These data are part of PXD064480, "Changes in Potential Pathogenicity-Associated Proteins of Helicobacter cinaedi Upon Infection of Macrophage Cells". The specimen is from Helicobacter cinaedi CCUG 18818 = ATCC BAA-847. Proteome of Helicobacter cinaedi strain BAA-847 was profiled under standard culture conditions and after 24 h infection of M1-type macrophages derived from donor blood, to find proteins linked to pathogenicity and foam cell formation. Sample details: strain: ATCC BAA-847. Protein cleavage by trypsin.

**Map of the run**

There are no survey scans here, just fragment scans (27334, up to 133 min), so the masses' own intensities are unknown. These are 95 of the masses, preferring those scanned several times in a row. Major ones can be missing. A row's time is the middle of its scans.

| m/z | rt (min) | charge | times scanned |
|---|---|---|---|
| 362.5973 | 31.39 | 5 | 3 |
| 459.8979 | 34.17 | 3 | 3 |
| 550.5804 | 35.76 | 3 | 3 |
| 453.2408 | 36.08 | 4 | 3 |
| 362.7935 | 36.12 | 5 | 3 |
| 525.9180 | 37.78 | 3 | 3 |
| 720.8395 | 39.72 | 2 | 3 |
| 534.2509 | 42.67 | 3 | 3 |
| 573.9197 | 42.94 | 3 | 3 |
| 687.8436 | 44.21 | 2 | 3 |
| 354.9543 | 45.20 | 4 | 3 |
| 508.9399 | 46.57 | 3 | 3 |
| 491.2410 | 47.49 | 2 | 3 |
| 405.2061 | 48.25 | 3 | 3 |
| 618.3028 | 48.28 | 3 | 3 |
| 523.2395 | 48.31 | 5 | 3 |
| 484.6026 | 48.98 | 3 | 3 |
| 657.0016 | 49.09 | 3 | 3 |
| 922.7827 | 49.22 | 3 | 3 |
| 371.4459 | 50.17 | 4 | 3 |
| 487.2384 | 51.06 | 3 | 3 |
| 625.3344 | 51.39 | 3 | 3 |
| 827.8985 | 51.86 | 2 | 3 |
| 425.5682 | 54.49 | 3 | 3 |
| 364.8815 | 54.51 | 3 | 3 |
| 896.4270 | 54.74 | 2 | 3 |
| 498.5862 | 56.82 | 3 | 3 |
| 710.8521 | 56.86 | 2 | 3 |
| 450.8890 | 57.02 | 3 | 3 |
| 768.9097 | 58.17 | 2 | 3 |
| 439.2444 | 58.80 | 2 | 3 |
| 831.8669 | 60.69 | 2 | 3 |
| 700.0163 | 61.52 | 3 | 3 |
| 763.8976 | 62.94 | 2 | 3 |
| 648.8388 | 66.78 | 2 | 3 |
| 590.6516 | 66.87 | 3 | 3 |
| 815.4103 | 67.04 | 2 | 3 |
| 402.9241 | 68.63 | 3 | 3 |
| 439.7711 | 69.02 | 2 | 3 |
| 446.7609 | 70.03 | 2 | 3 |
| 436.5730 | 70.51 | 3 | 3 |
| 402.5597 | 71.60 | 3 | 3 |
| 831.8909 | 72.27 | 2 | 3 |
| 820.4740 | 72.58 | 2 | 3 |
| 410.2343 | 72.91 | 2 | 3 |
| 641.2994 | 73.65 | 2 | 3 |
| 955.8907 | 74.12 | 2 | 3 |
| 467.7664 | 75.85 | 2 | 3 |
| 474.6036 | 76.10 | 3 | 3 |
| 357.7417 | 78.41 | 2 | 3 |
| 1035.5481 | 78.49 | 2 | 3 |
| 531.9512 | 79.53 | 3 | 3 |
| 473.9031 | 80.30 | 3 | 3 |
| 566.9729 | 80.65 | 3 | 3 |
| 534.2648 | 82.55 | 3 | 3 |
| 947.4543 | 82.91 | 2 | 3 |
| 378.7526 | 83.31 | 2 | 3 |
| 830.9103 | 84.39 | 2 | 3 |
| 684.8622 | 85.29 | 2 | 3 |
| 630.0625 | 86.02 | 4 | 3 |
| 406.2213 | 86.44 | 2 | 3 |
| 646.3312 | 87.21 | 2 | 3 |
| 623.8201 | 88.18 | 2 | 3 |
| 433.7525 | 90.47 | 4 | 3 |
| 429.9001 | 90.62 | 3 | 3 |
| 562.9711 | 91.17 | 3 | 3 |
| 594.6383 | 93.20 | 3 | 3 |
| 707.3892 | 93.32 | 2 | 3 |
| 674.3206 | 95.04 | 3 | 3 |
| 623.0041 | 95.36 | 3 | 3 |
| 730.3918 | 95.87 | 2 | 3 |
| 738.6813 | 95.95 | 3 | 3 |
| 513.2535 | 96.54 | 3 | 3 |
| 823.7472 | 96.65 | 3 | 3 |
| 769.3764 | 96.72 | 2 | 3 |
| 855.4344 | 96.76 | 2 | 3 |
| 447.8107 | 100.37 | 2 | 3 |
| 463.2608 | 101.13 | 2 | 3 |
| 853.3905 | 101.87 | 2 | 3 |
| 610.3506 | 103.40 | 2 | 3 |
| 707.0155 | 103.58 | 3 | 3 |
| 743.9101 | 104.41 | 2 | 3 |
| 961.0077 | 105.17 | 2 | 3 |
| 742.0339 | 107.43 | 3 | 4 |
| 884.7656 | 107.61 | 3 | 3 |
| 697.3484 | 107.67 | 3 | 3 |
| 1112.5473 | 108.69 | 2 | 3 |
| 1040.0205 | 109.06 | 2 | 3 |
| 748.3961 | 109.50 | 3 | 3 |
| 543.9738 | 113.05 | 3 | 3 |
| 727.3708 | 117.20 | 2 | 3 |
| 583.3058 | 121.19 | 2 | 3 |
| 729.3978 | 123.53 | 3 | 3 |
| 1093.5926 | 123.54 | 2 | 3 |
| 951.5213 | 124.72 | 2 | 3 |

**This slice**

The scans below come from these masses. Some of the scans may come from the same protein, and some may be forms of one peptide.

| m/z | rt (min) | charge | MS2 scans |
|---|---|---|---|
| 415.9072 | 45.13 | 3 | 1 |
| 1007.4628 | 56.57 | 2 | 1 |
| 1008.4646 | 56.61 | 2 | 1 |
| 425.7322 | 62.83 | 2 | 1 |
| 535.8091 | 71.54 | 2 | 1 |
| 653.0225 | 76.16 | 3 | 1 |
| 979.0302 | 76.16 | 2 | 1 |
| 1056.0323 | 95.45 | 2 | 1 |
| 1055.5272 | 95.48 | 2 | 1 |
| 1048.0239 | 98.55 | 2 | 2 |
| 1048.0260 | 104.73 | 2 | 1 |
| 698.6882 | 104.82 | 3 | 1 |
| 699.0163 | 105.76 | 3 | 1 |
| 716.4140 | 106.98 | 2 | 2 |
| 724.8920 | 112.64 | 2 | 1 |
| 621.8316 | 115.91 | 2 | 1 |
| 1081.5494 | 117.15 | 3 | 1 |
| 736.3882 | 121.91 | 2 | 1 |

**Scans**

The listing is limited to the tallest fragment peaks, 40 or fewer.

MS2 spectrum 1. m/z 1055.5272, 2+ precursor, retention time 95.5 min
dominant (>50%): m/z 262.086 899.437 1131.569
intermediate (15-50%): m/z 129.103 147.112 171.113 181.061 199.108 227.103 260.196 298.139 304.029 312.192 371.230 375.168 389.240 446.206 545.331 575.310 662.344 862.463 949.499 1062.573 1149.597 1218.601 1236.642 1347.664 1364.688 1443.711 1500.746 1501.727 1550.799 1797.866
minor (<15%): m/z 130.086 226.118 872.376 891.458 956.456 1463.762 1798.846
Interpretation: NM[Oxidation]IANSVQSSISSLSSNNLK (99%)
Protein: Poly E-rich protein (HCBAA847_2145, A0AAI8MQ67)
Fragment ions: 262.086 = b2, 949.499 = y9, 375.168 = b3, 662.344 = y6, 1236.642 = y12, 260.196 = y2, 1364.688 = y13, 147.112 = y1, 129.103 = y1-H2O, 1062.573 = y10, 862.463 = y8, 575.310 = y5, 1149.597 = y11, 1347.664 = y13-NH3, 446.206 = b4, 1550.799 = y15, 1463.762 = y14, 130.086 = y1-NH3

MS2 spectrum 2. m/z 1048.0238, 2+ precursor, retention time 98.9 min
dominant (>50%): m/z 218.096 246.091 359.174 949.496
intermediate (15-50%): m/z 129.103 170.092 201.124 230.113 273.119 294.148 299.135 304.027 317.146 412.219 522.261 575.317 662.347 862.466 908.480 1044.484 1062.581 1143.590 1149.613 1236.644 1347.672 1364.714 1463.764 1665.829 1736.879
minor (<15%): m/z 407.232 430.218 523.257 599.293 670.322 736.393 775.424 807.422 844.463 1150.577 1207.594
Compared with scan 1, this peptide measures about 15.01 Da lighter. Shared peaks include that scan's y6, y8, y9, y10, y11, y12, y13 and y14.
Interpretation: NMIAN[Deamidated]SVQSSISSLSSNNLK (90%)
Protein: Poly E-rich protein (HCBAA847_2145, A0AAI8MQ67)
Fragment ions: 246.091 = b2, 359.174 = b3, 218.096 = a2, 949.496 = y9, 1236.644 = y12, 662.347 = y6, 1149.613 = y11, 1665.829 = y16, 1364.714 = y13, 575.317 = y5, 862.466 = y8, 1736.879 = y17, 129.103 = y1-H2O, 1463.764 = y14, 1062.581 = y10, 201.124 = internal-SI, 1347.672 = y13-NH3, 430.218 = b4, 844.463 = y8-H2O, 775.424 = y7

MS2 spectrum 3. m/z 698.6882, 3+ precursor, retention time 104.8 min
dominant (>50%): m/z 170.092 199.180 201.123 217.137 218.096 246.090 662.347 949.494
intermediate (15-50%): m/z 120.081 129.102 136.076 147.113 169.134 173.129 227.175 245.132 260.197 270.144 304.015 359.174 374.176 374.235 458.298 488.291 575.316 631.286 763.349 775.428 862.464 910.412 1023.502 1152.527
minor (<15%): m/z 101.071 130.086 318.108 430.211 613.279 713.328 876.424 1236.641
Against scan 2, this peptide measures about 0.99 Da lighter. Recurring here: scan 2's b3, b4, y5, y6, y7, y8, y9 and y12.
Interpretation: NMIANSVQSSISSLSSNNLK (99%)
Protein: Poly E-rich protein (HCBAA847_2145, A0AAI8MQ67)
Fragment ions: 949.494 = y9, 662.347 = y6, 201.123 = internal-SI, 218.096 = a2, 246.090 = b2, 217.137 = internal-MI-CO, 359.174 = b3, 862.464 = y8, 575.316 = y5, 129.102 = y1-H2O, 775.428 = y7, 260.197 = y2, 173.129 = internal-SI-CO, 147.113 = y1, 245.132 = internal-MI, 631.286 = b6, 374.235 = y3, 713.328 = b7-NH3, 130.086 = y1-NH3, 1236.641 = y12, 613.279 = b6-H2O, 101.071 = Imm-Q, 430.211 = b4

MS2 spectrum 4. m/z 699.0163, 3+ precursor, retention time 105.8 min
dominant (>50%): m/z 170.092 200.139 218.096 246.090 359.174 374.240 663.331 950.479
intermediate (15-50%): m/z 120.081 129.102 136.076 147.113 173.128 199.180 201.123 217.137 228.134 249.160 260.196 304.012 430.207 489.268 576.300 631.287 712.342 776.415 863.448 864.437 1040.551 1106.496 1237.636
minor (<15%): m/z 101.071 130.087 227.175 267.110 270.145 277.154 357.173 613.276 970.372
Against scan 3, this peptide measures about 0.98 Da heavier. Shared peaks include scan 3's b2, b3, b6, y1, y2 and y3. Shifted by that mass: scan 3's y5 to 576.300, y6 to 663.331, y7 to 776.415, y8 to 863.448, y9 to 950.479.
Interpretation: NMIANSVQSSISSLSSN[Deamidated]NLK (90%); or NMIANSVQSSISSLSSNN[Deamidated]LK (10%)
Protein: Poly E-rich protein (HCBAA847_2145, A0AAI8MQ67)
Fragment ions (first sequence): 950.479 = y9, 663.331 = y6, 246.090 = b2, 218.096 = a2, 359.174 = b3, 374.240 = y3, 200.139 = internal-VQ-CO, 576.300 = y5, 863.448 = y8, 173.128 = internal-SI-CO, 776.415 = y7, 489.268 = y4, 129.102 = y1-H2O, 228.134 = internal-VQ, 147.113 = y1, 201.123 = internal-SI, 631.287 = b6, 260.196 = y2, 712.342 = b7-H2O, 1237.636 = y12, 613.276 = b6-H2O, 130.087 = y1-NH3, 101.071 = Imm-Q

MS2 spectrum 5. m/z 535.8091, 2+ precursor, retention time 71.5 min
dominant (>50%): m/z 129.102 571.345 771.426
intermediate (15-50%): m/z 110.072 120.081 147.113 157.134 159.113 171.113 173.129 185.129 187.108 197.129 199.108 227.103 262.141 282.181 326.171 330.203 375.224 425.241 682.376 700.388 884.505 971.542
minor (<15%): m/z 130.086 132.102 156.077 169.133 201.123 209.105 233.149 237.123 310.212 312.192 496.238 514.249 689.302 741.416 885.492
Interpretation: VSLAEPVLDK (99%)
Protein: Poly E-rich protein (HCBAA847_2145, A0AAI8MQ67)
Fragment ions: 571.345 = y5, 129.102 = y1-H2O, 771.426 = y7, 425.241 = internal-PVLD, 375.224 = y3, 971.542 = y9, 159.113 = a2, 326.171 = internal-EPV, 884.505 = y8, 173.129 = internal-SL-CO, 187.108 = b2, 199.108 = internal-EP-CO, 147.113 = y1, 682.376 = y6-H2O, 282.181 = b3-H2O, 157.134 = internal-LA-CO, 700.388 = y6, 227.103 = internal-EP, 197.129 = internal-PV, 185.129 = internal-LA, 262.141 = y2, 201.123 = internal-SL, 310.212 = internal-PVL, 169.133 = internal-PV-CO, 130.086 = y1-NH3

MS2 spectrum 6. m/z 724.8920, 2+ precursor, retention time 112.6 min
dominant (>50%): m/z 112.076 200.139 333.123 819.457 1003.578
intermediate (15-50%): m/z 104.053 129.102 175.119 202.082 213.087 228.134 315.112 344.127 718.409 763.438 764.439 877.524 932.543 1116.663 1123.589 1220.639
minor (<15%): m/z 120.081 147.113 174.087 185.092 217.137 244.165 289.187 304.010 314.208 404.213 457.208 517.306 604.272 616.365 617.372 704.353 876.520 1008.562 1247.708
Interpretation: NSMIAITSTLLER (99%)
Protein: Heat shock protein (htpX, A0AAI8MIZ8)
Fragment ions: 1003.578 = y9, 819.457 = y7, 333.123 = b3, 932.543 = y8, 1116.663 = y10, 104.053 = Imm-M, 202.082 = b2, 315.112 = b3-H2O, 175.119 = y1, 718.409 = y6, 1247.708 = y11, 174.087 = a2

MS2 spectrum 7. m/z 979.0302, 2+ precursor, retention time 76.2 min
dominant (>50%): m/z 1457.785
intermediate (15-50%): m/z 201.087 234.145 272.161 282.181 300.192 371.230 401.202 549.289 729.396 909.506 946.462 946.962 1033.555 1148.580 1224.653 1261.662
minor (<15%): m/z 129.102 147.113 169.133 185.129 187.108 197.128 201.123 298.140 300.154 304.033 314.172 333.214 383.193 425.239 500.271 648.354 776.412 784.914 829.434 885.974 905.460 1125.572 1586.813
Relative to scan 5, this peptide measures about 886.44 Da heavier. The peaks in common include that scan's b2 and y1. Shifted by that mass: that scan's y2 to 1148.580 (y10 here), y3 to 1261.662 (y11 here), y5 to 1457.785 (y13 here), y6 to 1586.813 (y14 here).
Interpretation: VSLAEPVLDKEQVSEVSK (99%)
Protein: Poly E-rich protein (HCBAA847_2145, A0AAI8MQ67)
Fragment ions: 1457.785 = y13, 729.396 = y13^2, 282.181 = b3-H2O, 234.145 = y2, 1148.580 = y10, 1033.555 = y9, 401.202 = internal-SLAE, 1261.662 = y11, 549.289 = y5, 371.230 = b4, 272.161 = internal-SLA, 300.192 = b3, 201.087 = internal-AE, 905.460 = y8, 187.108 = b2, 784.914 = y14-H2O^2, 129.102 = y1-H2O, 425.239 = internal-PVLD, 333.214 = y3, 648.354 = y6, 776.412 = y7, 197.128 = internal-PV, 1586.813 = y14, 201.123 = internal-SL, 885.974 = y16^2, 185.129 = internal-LA, 169.133 = internal-PV-CO, 147.113 = y1, 829.434 = y15^2, 500.271 = b5, 314.172 = internal-LAE, 298.140 = internal-AEP

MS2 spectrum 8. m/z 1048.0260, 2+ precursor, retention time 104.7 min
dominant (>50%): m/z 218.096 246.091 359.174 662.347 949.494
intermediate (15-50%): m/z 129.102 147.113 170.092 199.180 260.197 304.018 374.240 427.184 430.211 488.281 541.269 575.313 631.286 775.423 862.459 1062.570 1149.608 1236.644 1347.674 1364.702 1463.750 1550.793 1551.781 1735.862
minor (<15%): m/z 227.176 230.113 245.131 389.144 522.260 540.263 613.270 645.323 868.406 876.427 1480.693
Interpretation: NMIANSVQSSISSLSSNNLK isolated at M+1 (99%)
Protein: Poly E-rich protein (HCBAA847_2145, A0AAI8MQ67)
Fragment ions: 246.091 = b2, 359.174 = b3, 218.096 = a2, 662.347 = y6, 949.494 = y9, 1236.644 = y12, 862.459 = y8, 1149.608 = y11, 1364.702 = y13, 1347.674 = y13-NH3, 575.313 = y5, 430.211 = b4, 775.423 = y7, 260.197 = y2, 147.113 = y1, 129.102 = y1-H2O, 1062.570 = y10, 488.281 = y4, 1550.793 = y15, 1735.862 = y17, 631.286 = b6, 1463.750 = y14, 374.240 = y3, 613.270 = b6-H2O, 645.323 = y6-NH3, 245.131 = internal-MI

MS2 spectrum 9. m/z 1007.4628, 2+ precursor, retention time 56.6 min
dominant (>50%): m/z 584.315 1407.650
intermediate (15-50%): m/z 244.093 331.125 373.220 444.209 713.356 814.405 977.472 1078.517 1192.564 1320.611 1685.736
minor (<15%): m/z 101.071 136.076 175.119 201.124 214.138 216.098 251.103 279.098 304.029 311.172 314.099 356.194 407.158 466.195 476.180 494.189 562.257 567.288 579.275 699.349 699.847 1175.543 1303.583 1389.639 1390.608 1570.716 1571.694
Interpretation: ISQDYSQNTYTEPNPTR (99%)
Protein: Heat shock protein (htpX, A0AAI8MIZ8)
Fragment ions: 584.315 = y5, 1407.650 = y12, 1192.564 = y10, 814.405 = y7, 977.472 = y8, 1078.517 = y9, 331.125 = internal-SQD, 713.356 = y6, 373.220 = y3, 1320.611 = y11, 444.209 = b4, 1685.736 = y14, 244.093 = internal-QD, 1570.716 = y13, 216.098 = internal-SQ, 1175.543 = y10-NH3, 494.189 = internal-SQDY, 1303.583 = y11-NH3, 311.172 = b3-H2O, 101.071 = Imm-Q, 175.119 = y1, 279.098 = internal-DY, 251.103 = internal-YS, 356.194 = y3-NH3, 136.076 = Imm-Y, 567.288 = y5-NH3, 407.158 = internal-QDY, 1389.639 = y12-H2O, 201.124 = b2

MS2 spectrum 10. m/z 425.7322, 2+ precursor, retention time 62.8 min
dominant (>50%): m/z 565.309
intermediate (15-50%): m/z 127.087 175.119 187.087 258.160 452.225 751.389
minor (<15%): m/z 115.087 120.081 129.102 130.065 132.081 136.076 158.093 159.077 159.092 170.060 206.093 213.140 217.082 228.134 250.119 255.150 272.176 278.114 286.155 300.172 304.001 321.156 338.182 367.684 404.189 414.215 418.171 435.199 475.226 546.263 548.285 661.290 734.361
Interpretation: none found

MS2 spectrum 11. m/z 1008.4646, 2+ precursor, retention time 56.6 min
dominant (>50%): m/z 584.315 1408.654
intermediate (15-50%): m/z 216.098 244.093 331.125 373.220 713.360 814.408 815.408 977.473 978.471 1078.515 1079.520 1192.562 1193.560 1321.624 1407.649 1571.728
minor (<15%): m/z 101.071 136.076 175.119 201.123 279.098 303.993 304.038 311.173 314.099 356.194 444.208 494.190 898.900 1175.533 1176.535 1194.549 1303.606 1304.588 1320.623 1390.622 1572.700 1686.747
Interpretation: ISQDYSQNTYTEPNPTR isolated at M+2 (99%)
Protein: Heat shock protein (htpX, A0AAI8MIZ8)
Fragment ions: 584.315 = y5, 1408.654 = y12+i, 1193.560 = y10+i, 331.125 = internal-SQD, 978.471 = y8+i, 815.408 = y7+i, 814.408 = y7, 373.220 = y3, 1079.520 = y9+i, 977.473 = y8, 1321.624 = y11+i, 1192.562 = y10, 216.098 = internal-SQ, 713.360 = y6, 1407.649 = y12, 1078.515 = y9, 244.093 = internal-QD, 444.208 = b4, 1320.623 = y11, 101.071 = Imm-Q, 175.119 = y1, 1176.535 = y10-NH3+i, 1175.533 = y10-NH3, 494.190 = internal-SQDY, 1390.622 = y12-NH3, 136.076 = Imm-Y, 311.173 = b3-H2O, 279.098 = internal-DY, 1303.606 = y11-NH3, 356.194 = y3-NH3, 898.900 = y15-NH3^2, 201.123 = b2

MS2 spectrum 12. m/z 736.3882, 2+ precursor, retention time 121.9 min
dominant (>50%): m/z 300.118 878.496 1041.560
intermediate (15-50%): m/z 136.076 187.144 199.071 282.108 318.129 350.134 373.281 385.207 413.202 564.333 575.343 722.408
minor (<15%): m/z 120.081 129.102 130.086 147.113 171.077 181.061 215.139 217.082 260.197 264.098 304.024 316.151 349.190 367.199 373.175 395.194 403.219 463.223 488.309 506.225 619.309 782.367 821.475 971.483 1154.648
Interpretation: ESTLYGVFSDLLK (99%)
Protein: Heat shock protein (htpX, A0AAI8MIZ8)
Fragment ions: 878.496 = y8, 1041.560 = y9, 300.118 = b3-H2O, 722.408 = y6, 413.202 = b4-H2O, 187.144 = internal-TL-CO, 136.076 = Imm-Y, 318.129 = b3, 575.343 = y5, 350.134 = internal-FSD, 199.071 = b2-H2O, 373.281 = y3, 260.197 = y2, 147.113 = y1, 821.475 = y7, 120.081 = Imm-F, 488.309 = y4, 1154.648 = y10, 215.139 = internal-TL, 129.102 = y1-H2O, 316.151 = internal-SDL, 130.086 = y1-NH3, 217.082 = b2

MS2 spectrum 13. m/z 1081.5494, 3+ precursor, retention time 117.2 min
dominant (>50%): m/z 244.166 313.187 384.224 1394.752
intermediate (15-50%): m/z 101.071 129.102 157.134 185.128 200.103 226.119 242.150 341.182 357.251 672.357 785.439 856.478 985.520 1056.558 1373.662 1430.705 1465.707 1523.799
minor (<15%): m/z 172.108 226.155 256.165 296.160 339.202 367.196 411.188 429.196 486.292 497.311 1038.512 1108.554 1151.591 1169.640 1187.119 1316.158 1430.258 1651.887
Interpretation: ALQALDEESADFTSLKEPQIAEALGEELPK (99%)
Protein: Poly E-rich protein (HCBAA847_2145, A0AAI8MQ67)
Fragment ions: 313.187 = b3, 244.166 = y2, 384.224 = b4, 1394.752 = y13, 157.134 = a2, 101.071 = Imm-Q, 185.128 = b2, 1056.558 = y10, 672.357 = y6, 129.102 = y1-H2O, 200.103 = internal-QA, 1373.662 = y25^2, 1523.799 = y14, 856.478 = y8, 985.520 = y9, 242.150 = internal-LQ, 357.251 = y3, 226.119 = internal-PQ, 785.439 = y7, 339.202 = internal-PQI, 1169.640 = y11, 226.155 = y2-H2O, 486.292 = y4, 1187.119 = y22^2, 296.160 = b3-NH3, 1651.887 = y15, 497.311 = b5, 172.108 = internal-QA-CO, 429.196 = internal-ALDE, 1316.158 = y24^2, 367.196 = b4-NH3

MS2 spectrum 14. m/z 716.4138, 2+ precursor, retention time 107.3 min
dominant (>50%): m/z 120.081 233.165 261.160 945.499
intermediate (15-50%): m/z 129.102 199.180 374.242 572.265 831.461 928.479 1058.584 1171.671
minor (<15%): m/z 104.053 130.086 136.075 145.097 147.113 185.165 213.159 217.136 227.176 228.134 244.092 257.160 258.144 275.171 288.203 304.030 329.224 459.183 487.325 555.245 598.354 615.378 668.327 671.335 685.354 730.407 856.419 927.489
Interpretation: FLLINTN[Deamidated]QIVQK (98%)
Protein: Poly E-rich protein (HCBAA847_2145, A0AAI8MQ67)
Fragment ions: 261.160 = b2, 233.165 = a2, 945.499 = b8, 120.081 = Imm-F, 374.242 = b3, 199.180 = internal-LL-CO, 1058.584 = b9, 129.102 = y1-H2O, 1171.671 = y10, 831.461 = y7, 928.479 = b8-NH3, 147.113 = y1, 258.144 = y2-NH3, 227.176 = internal-LL, 459.183 = internal-NTN[Deamidated]Q, 615.378 = y5, 275.171 = y2, 487.325 = b4, 185.165 = internal-IV-CO, 257.160 = y2-H2O, 228.134 = internal-IN, 598.354 = y5-NH3, 130.086 = y1-NH3, 730.407 = y6, 927.489 = b8-H2O, 244.092 = internal-N[Deamidated]Q, 213.159 = internal-IV

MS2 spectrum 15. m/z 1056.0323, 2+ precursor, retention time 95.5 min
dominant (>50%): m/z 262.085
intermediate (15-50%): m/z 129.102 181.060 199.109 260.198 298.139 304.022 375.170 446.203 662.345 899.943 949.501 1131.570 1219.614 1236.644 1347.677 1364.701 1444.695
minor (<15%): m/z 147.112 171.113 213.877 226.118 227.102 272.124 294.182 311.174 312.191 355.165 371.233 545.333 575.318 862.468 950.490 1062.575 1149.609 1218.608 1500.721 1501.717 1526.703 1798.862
Interpretation: NM[Oxidation]IANSVQSSISSLSSNNLK isolated at M+1 (98%)
Protein: Poly E-rich protein (HCBAA847_2145, A0AAI8MQ67)
Fragment ions: 262.085 = b2, 375.170 = b3, 662.345 = y6, 949.501 = y9, 1236.644 = y12, 446.203 = b4, 1364.701 = y13, 1347.677 = y13-NH3, 1219.614 = y12-NH3, 129.102 = y1-H2O, 260.198 = y2, 575.318 = y5, 147.112 = y1, 1149.609 = y11, 311.174 = b3-CH4SO, 1062.575 = y10, 862.468 = y8

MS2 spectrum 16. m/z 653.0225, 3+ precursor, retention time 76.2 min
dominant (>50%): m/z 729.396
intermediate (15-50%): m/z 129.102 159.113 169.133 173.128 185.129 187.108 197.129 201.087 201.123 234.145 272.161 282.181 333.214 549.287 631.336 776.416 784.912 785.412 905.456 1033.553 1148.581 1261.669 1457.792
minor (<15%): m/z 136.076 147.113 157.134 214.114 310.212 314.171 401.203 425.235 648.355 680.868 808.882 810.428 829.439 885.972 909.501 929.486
The same neutral mass as scan 7, in a different charge state and at about the same time. The peaks in common include scan 7's y8, y9, y10, y11, y13, y13^2, y15^2 and y16^2.
Interpretation: VSLAEPVLDKEQVSEVSK (99%)
Protein: Poly E-rich protein (HCBAA847_2145, A0AAI8MQ67)
Fragment ions: 729.396 = y13^2, 234.145 = y2, 169.133 = internal-PV-CO, 197.129 = internal-PV, 282.181 = b3-H2O, 1148.581 = y10, 187.108 = b2, 201.123 = internal-SL, 549.287 = y5, 159.113 = a2, 1261.669 = y11, 785.412 = y14-NH3^2, 272.161 = internal-SLA, 129.102 = y1-H2O, 631.336 = y11^2, 185.129 = internal-LA, 173.128 = internal-SL-CO, 784.912 = y14-H2O^2, 1457.792 = y13, 201.087 = internal-AE, 905.456 = y8, 1033.553 = y9, 333.214 = y3, 776.416 = y7, 829.439 = y15^2, 929.486 = y17^2, 157.134 = internal-LA-CO, 147.113 = y1, 648.355 = y6, 401.203 = internal-SLAE, 885.972 = y16^2, 680.868 = y12^2, 310.212 = internal-PVL, 314.171 = internal-LAE

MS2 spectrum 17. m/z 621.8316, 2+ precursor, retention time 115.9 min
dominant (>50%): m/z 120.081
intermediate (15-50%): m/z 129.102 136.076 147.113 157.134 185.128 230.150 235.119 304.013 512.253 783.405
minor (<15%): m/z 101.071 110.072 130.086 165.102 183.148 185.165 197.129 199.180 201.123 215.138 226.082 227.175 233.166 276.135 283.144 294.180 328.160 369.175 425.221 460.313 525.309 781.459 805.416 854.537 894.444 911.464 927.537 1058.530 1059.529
Interpretation: ALFQSALSMFK (99%)
Protein: tRNA pseudouridine synthase A (truA, A0ABN0BEG8)
Fragment ions: 120.081 = Imm-F, 783.405 = y7, 157.134 = a2, 129.102 = y1-H2O, 512.253 = y4, 185.128 = b2, 147.113 = y1, 276.135 = internal-FQ, 201.123 = internal-LS, 130.086 = y1-NH3, 1059.529 = y9+i, 1058.530 = y9, 425.221 = y3, 294.180 = y2, 911.464 = y8, 894.444 = y8-NH3, 101.071 = Imm-Q

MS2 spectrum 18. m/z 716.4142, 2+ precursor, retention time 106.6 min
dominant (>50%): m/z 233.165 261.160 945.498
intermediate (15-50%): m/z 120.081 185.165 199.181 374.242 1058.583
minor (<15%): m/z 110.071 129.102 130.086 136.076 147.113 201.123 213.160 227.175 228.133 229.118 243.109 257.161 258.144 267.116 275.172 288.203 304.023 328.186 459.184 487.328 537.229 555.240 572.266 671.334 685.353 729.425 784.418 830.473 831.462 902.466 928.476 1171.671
The same precursor as scan 14. A modification may sit on another residue here, which would move the fragments between the two sites. Recurring here: scan 14's b2, b3, b4, b8, b9, y1, y2 and y10.
Interpretation: FLLIN[Deamidated]TNQIVQK (95%)
Protein: Poly E-rich protein (HCBAA847_2145, A0AAI8MQ67)
Fragment ions: 261.160 = b2, 233.165 = a2, 945.498 = b8, 374.242 = b3, 120.081 = Imm-F, 1058.583 = b9, 199.181 = internal-LL-CO, 185.165 = internal-IV-CO, 830.473 = y7, 1171.671 = y10, 459.184 = internal-N[Deamidated]TNQ, 147.113 = y1, 258.144 = y2-NH3, 129.102 = y1-H2O, 487.328 = b4, 729.425 = y6, 227.175 = internal-LL, 229.118 = internal-IN[Deamidated], 275.172 = y2, 928.476 = b8-NH3, 130.086 = y1-NH3, 243.109 = internal-NQ, 257.161 = y2-H2O, 213.160 = internal-IV, 228.133 = internal-VQ, 201.123 = internal-IN[Deamidated]-CO

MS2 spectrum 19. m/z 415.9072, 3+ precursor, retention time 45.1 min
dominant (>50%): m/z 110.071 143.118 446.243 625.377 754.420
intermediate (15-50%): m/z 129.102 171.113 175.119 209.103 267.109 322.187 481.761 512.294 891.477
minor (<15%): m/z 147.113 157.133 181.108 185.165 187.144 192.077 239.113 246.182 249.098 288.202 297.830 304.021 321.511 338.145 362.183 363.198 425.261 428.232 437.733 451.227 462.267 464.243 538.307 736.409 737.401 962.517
Interpretation: AVIAHELSHIR (99%)
Protein: Heat shock protein (htpX, A0AAI8MIZ8)
Fragment ions: 754.420 = y6, 143.118 = a2, 446.243 = y7^2, 625.377 = y5, 110.071 = Imm-H, 481.761 = y8^2, 209.103 = internal-AH, 512.294 = y4, 175.119 = y1, 267.109 = internal-HE, 171.113 = b2, 891.477 = y7, 322.187 = internal-IAH, 538.307 = y9^2, 338.145 = internal-AHE, 451.227 = internal-IAHE, 288.202 = y2, 425.261 = y3, 181.108 = internal-AH-CO, 962.517 = y8, 736.409 = y6-H2O, 239.113 = internal-HE-CO, 249.098 = internal-HE-H2O, 437.733 = y7-NH3^2, 321.511 = y8^3

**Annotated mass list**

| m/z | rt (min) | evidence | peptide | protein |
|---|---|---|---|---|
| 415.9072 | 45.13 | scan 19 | AVIAHELSHIR | htpX |
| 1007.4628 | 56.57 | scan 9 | ISQDYSQNTYTEPNPTR | htpX |
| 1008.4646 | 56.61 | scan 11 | ISQDYSQNTYTEPNPTR isolated at M+2 | htpX |
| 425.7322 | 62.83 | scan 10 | not assigned | - |
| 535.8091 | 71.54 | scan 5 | VSLAEPVLDK | Poly E-rich protein (A0AAI8MQ67) |
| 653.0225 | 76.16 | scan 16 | VSLAEPVLDKEQVSEVSK | Poly E-rich protein (A0AAI8MQ67) |
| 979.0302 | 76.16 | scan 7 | VSLAEPVLDKEQVSEVSK | Poly E-rich protein (A0AAI8MQ67) |
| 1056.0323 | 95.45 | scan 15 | NM[Oxidation]IANSVQSSISSLSSNNLK isolated at M+1 | Poly E-rich protein (A0AAI8MQ67) |
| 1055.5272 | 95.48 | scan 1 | NM[Oxidation]IANSVQSSISSLSSNNLK | Poly E-rich protein (A0AAI8MQ67) |
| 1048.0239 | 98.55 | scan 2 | NMIAN[Deamidated]SVQSSISSLSSNNLK | Poly E-rich protein (A0AAI8MQ67) |
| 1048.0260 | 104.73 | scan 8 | NMIANSVQSSISSLSSNNLK isolated at M+1 | Poly E-rich protein (A0AAI8MQ67) |
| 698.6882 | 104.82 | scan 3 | NMIANSVQSSISSLSSNNLK | Poly E-rich protein (A0AAI8MQ67) |
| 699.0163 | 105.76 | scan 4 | NMIANSVQSSISSLSSN[Deamidated]NLK (site uncertain) | Poly E-rich protein (A0AAI8MQ67) |
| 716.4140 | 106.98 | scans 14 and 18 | FLLINTN[Deamidated]QIVQK | Poly E-rich protein (A0AAI8MQ67) |
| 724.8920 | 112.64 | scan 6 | NSMIAITSTLLER | htpX |
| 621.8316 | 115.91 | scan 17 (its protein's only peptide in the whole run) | ALFQSALSMFK | truA (rests on one peptide) |
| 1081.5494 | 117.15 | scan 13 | ALQALDEESADFTSLKEPQIAEALGEELPK | Poly E-rich protein (A0AAI8MQ67) |
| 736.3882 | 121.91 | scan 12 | ESTLYGVFSDLLK | htpX |

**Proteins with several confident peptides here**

- Scans 1, 2, 3, 4, 5, 7, 8, 13, 14, 15, 16 and 18: 5 peptides of Poly E-rich protein (HCBAA847_2145, A0AAI8MQ67). These scans cover residues 5-16, 542-589 and 636-655 of its 674 residues.
- Scans 6, 9, 11, 12 and 19: 4 peptides of Heat shock protein (htpX, A0AAI8MIZ8). These scans cover residues 102-114, 143-155, 163-173 and 263-279 of its 309 residues.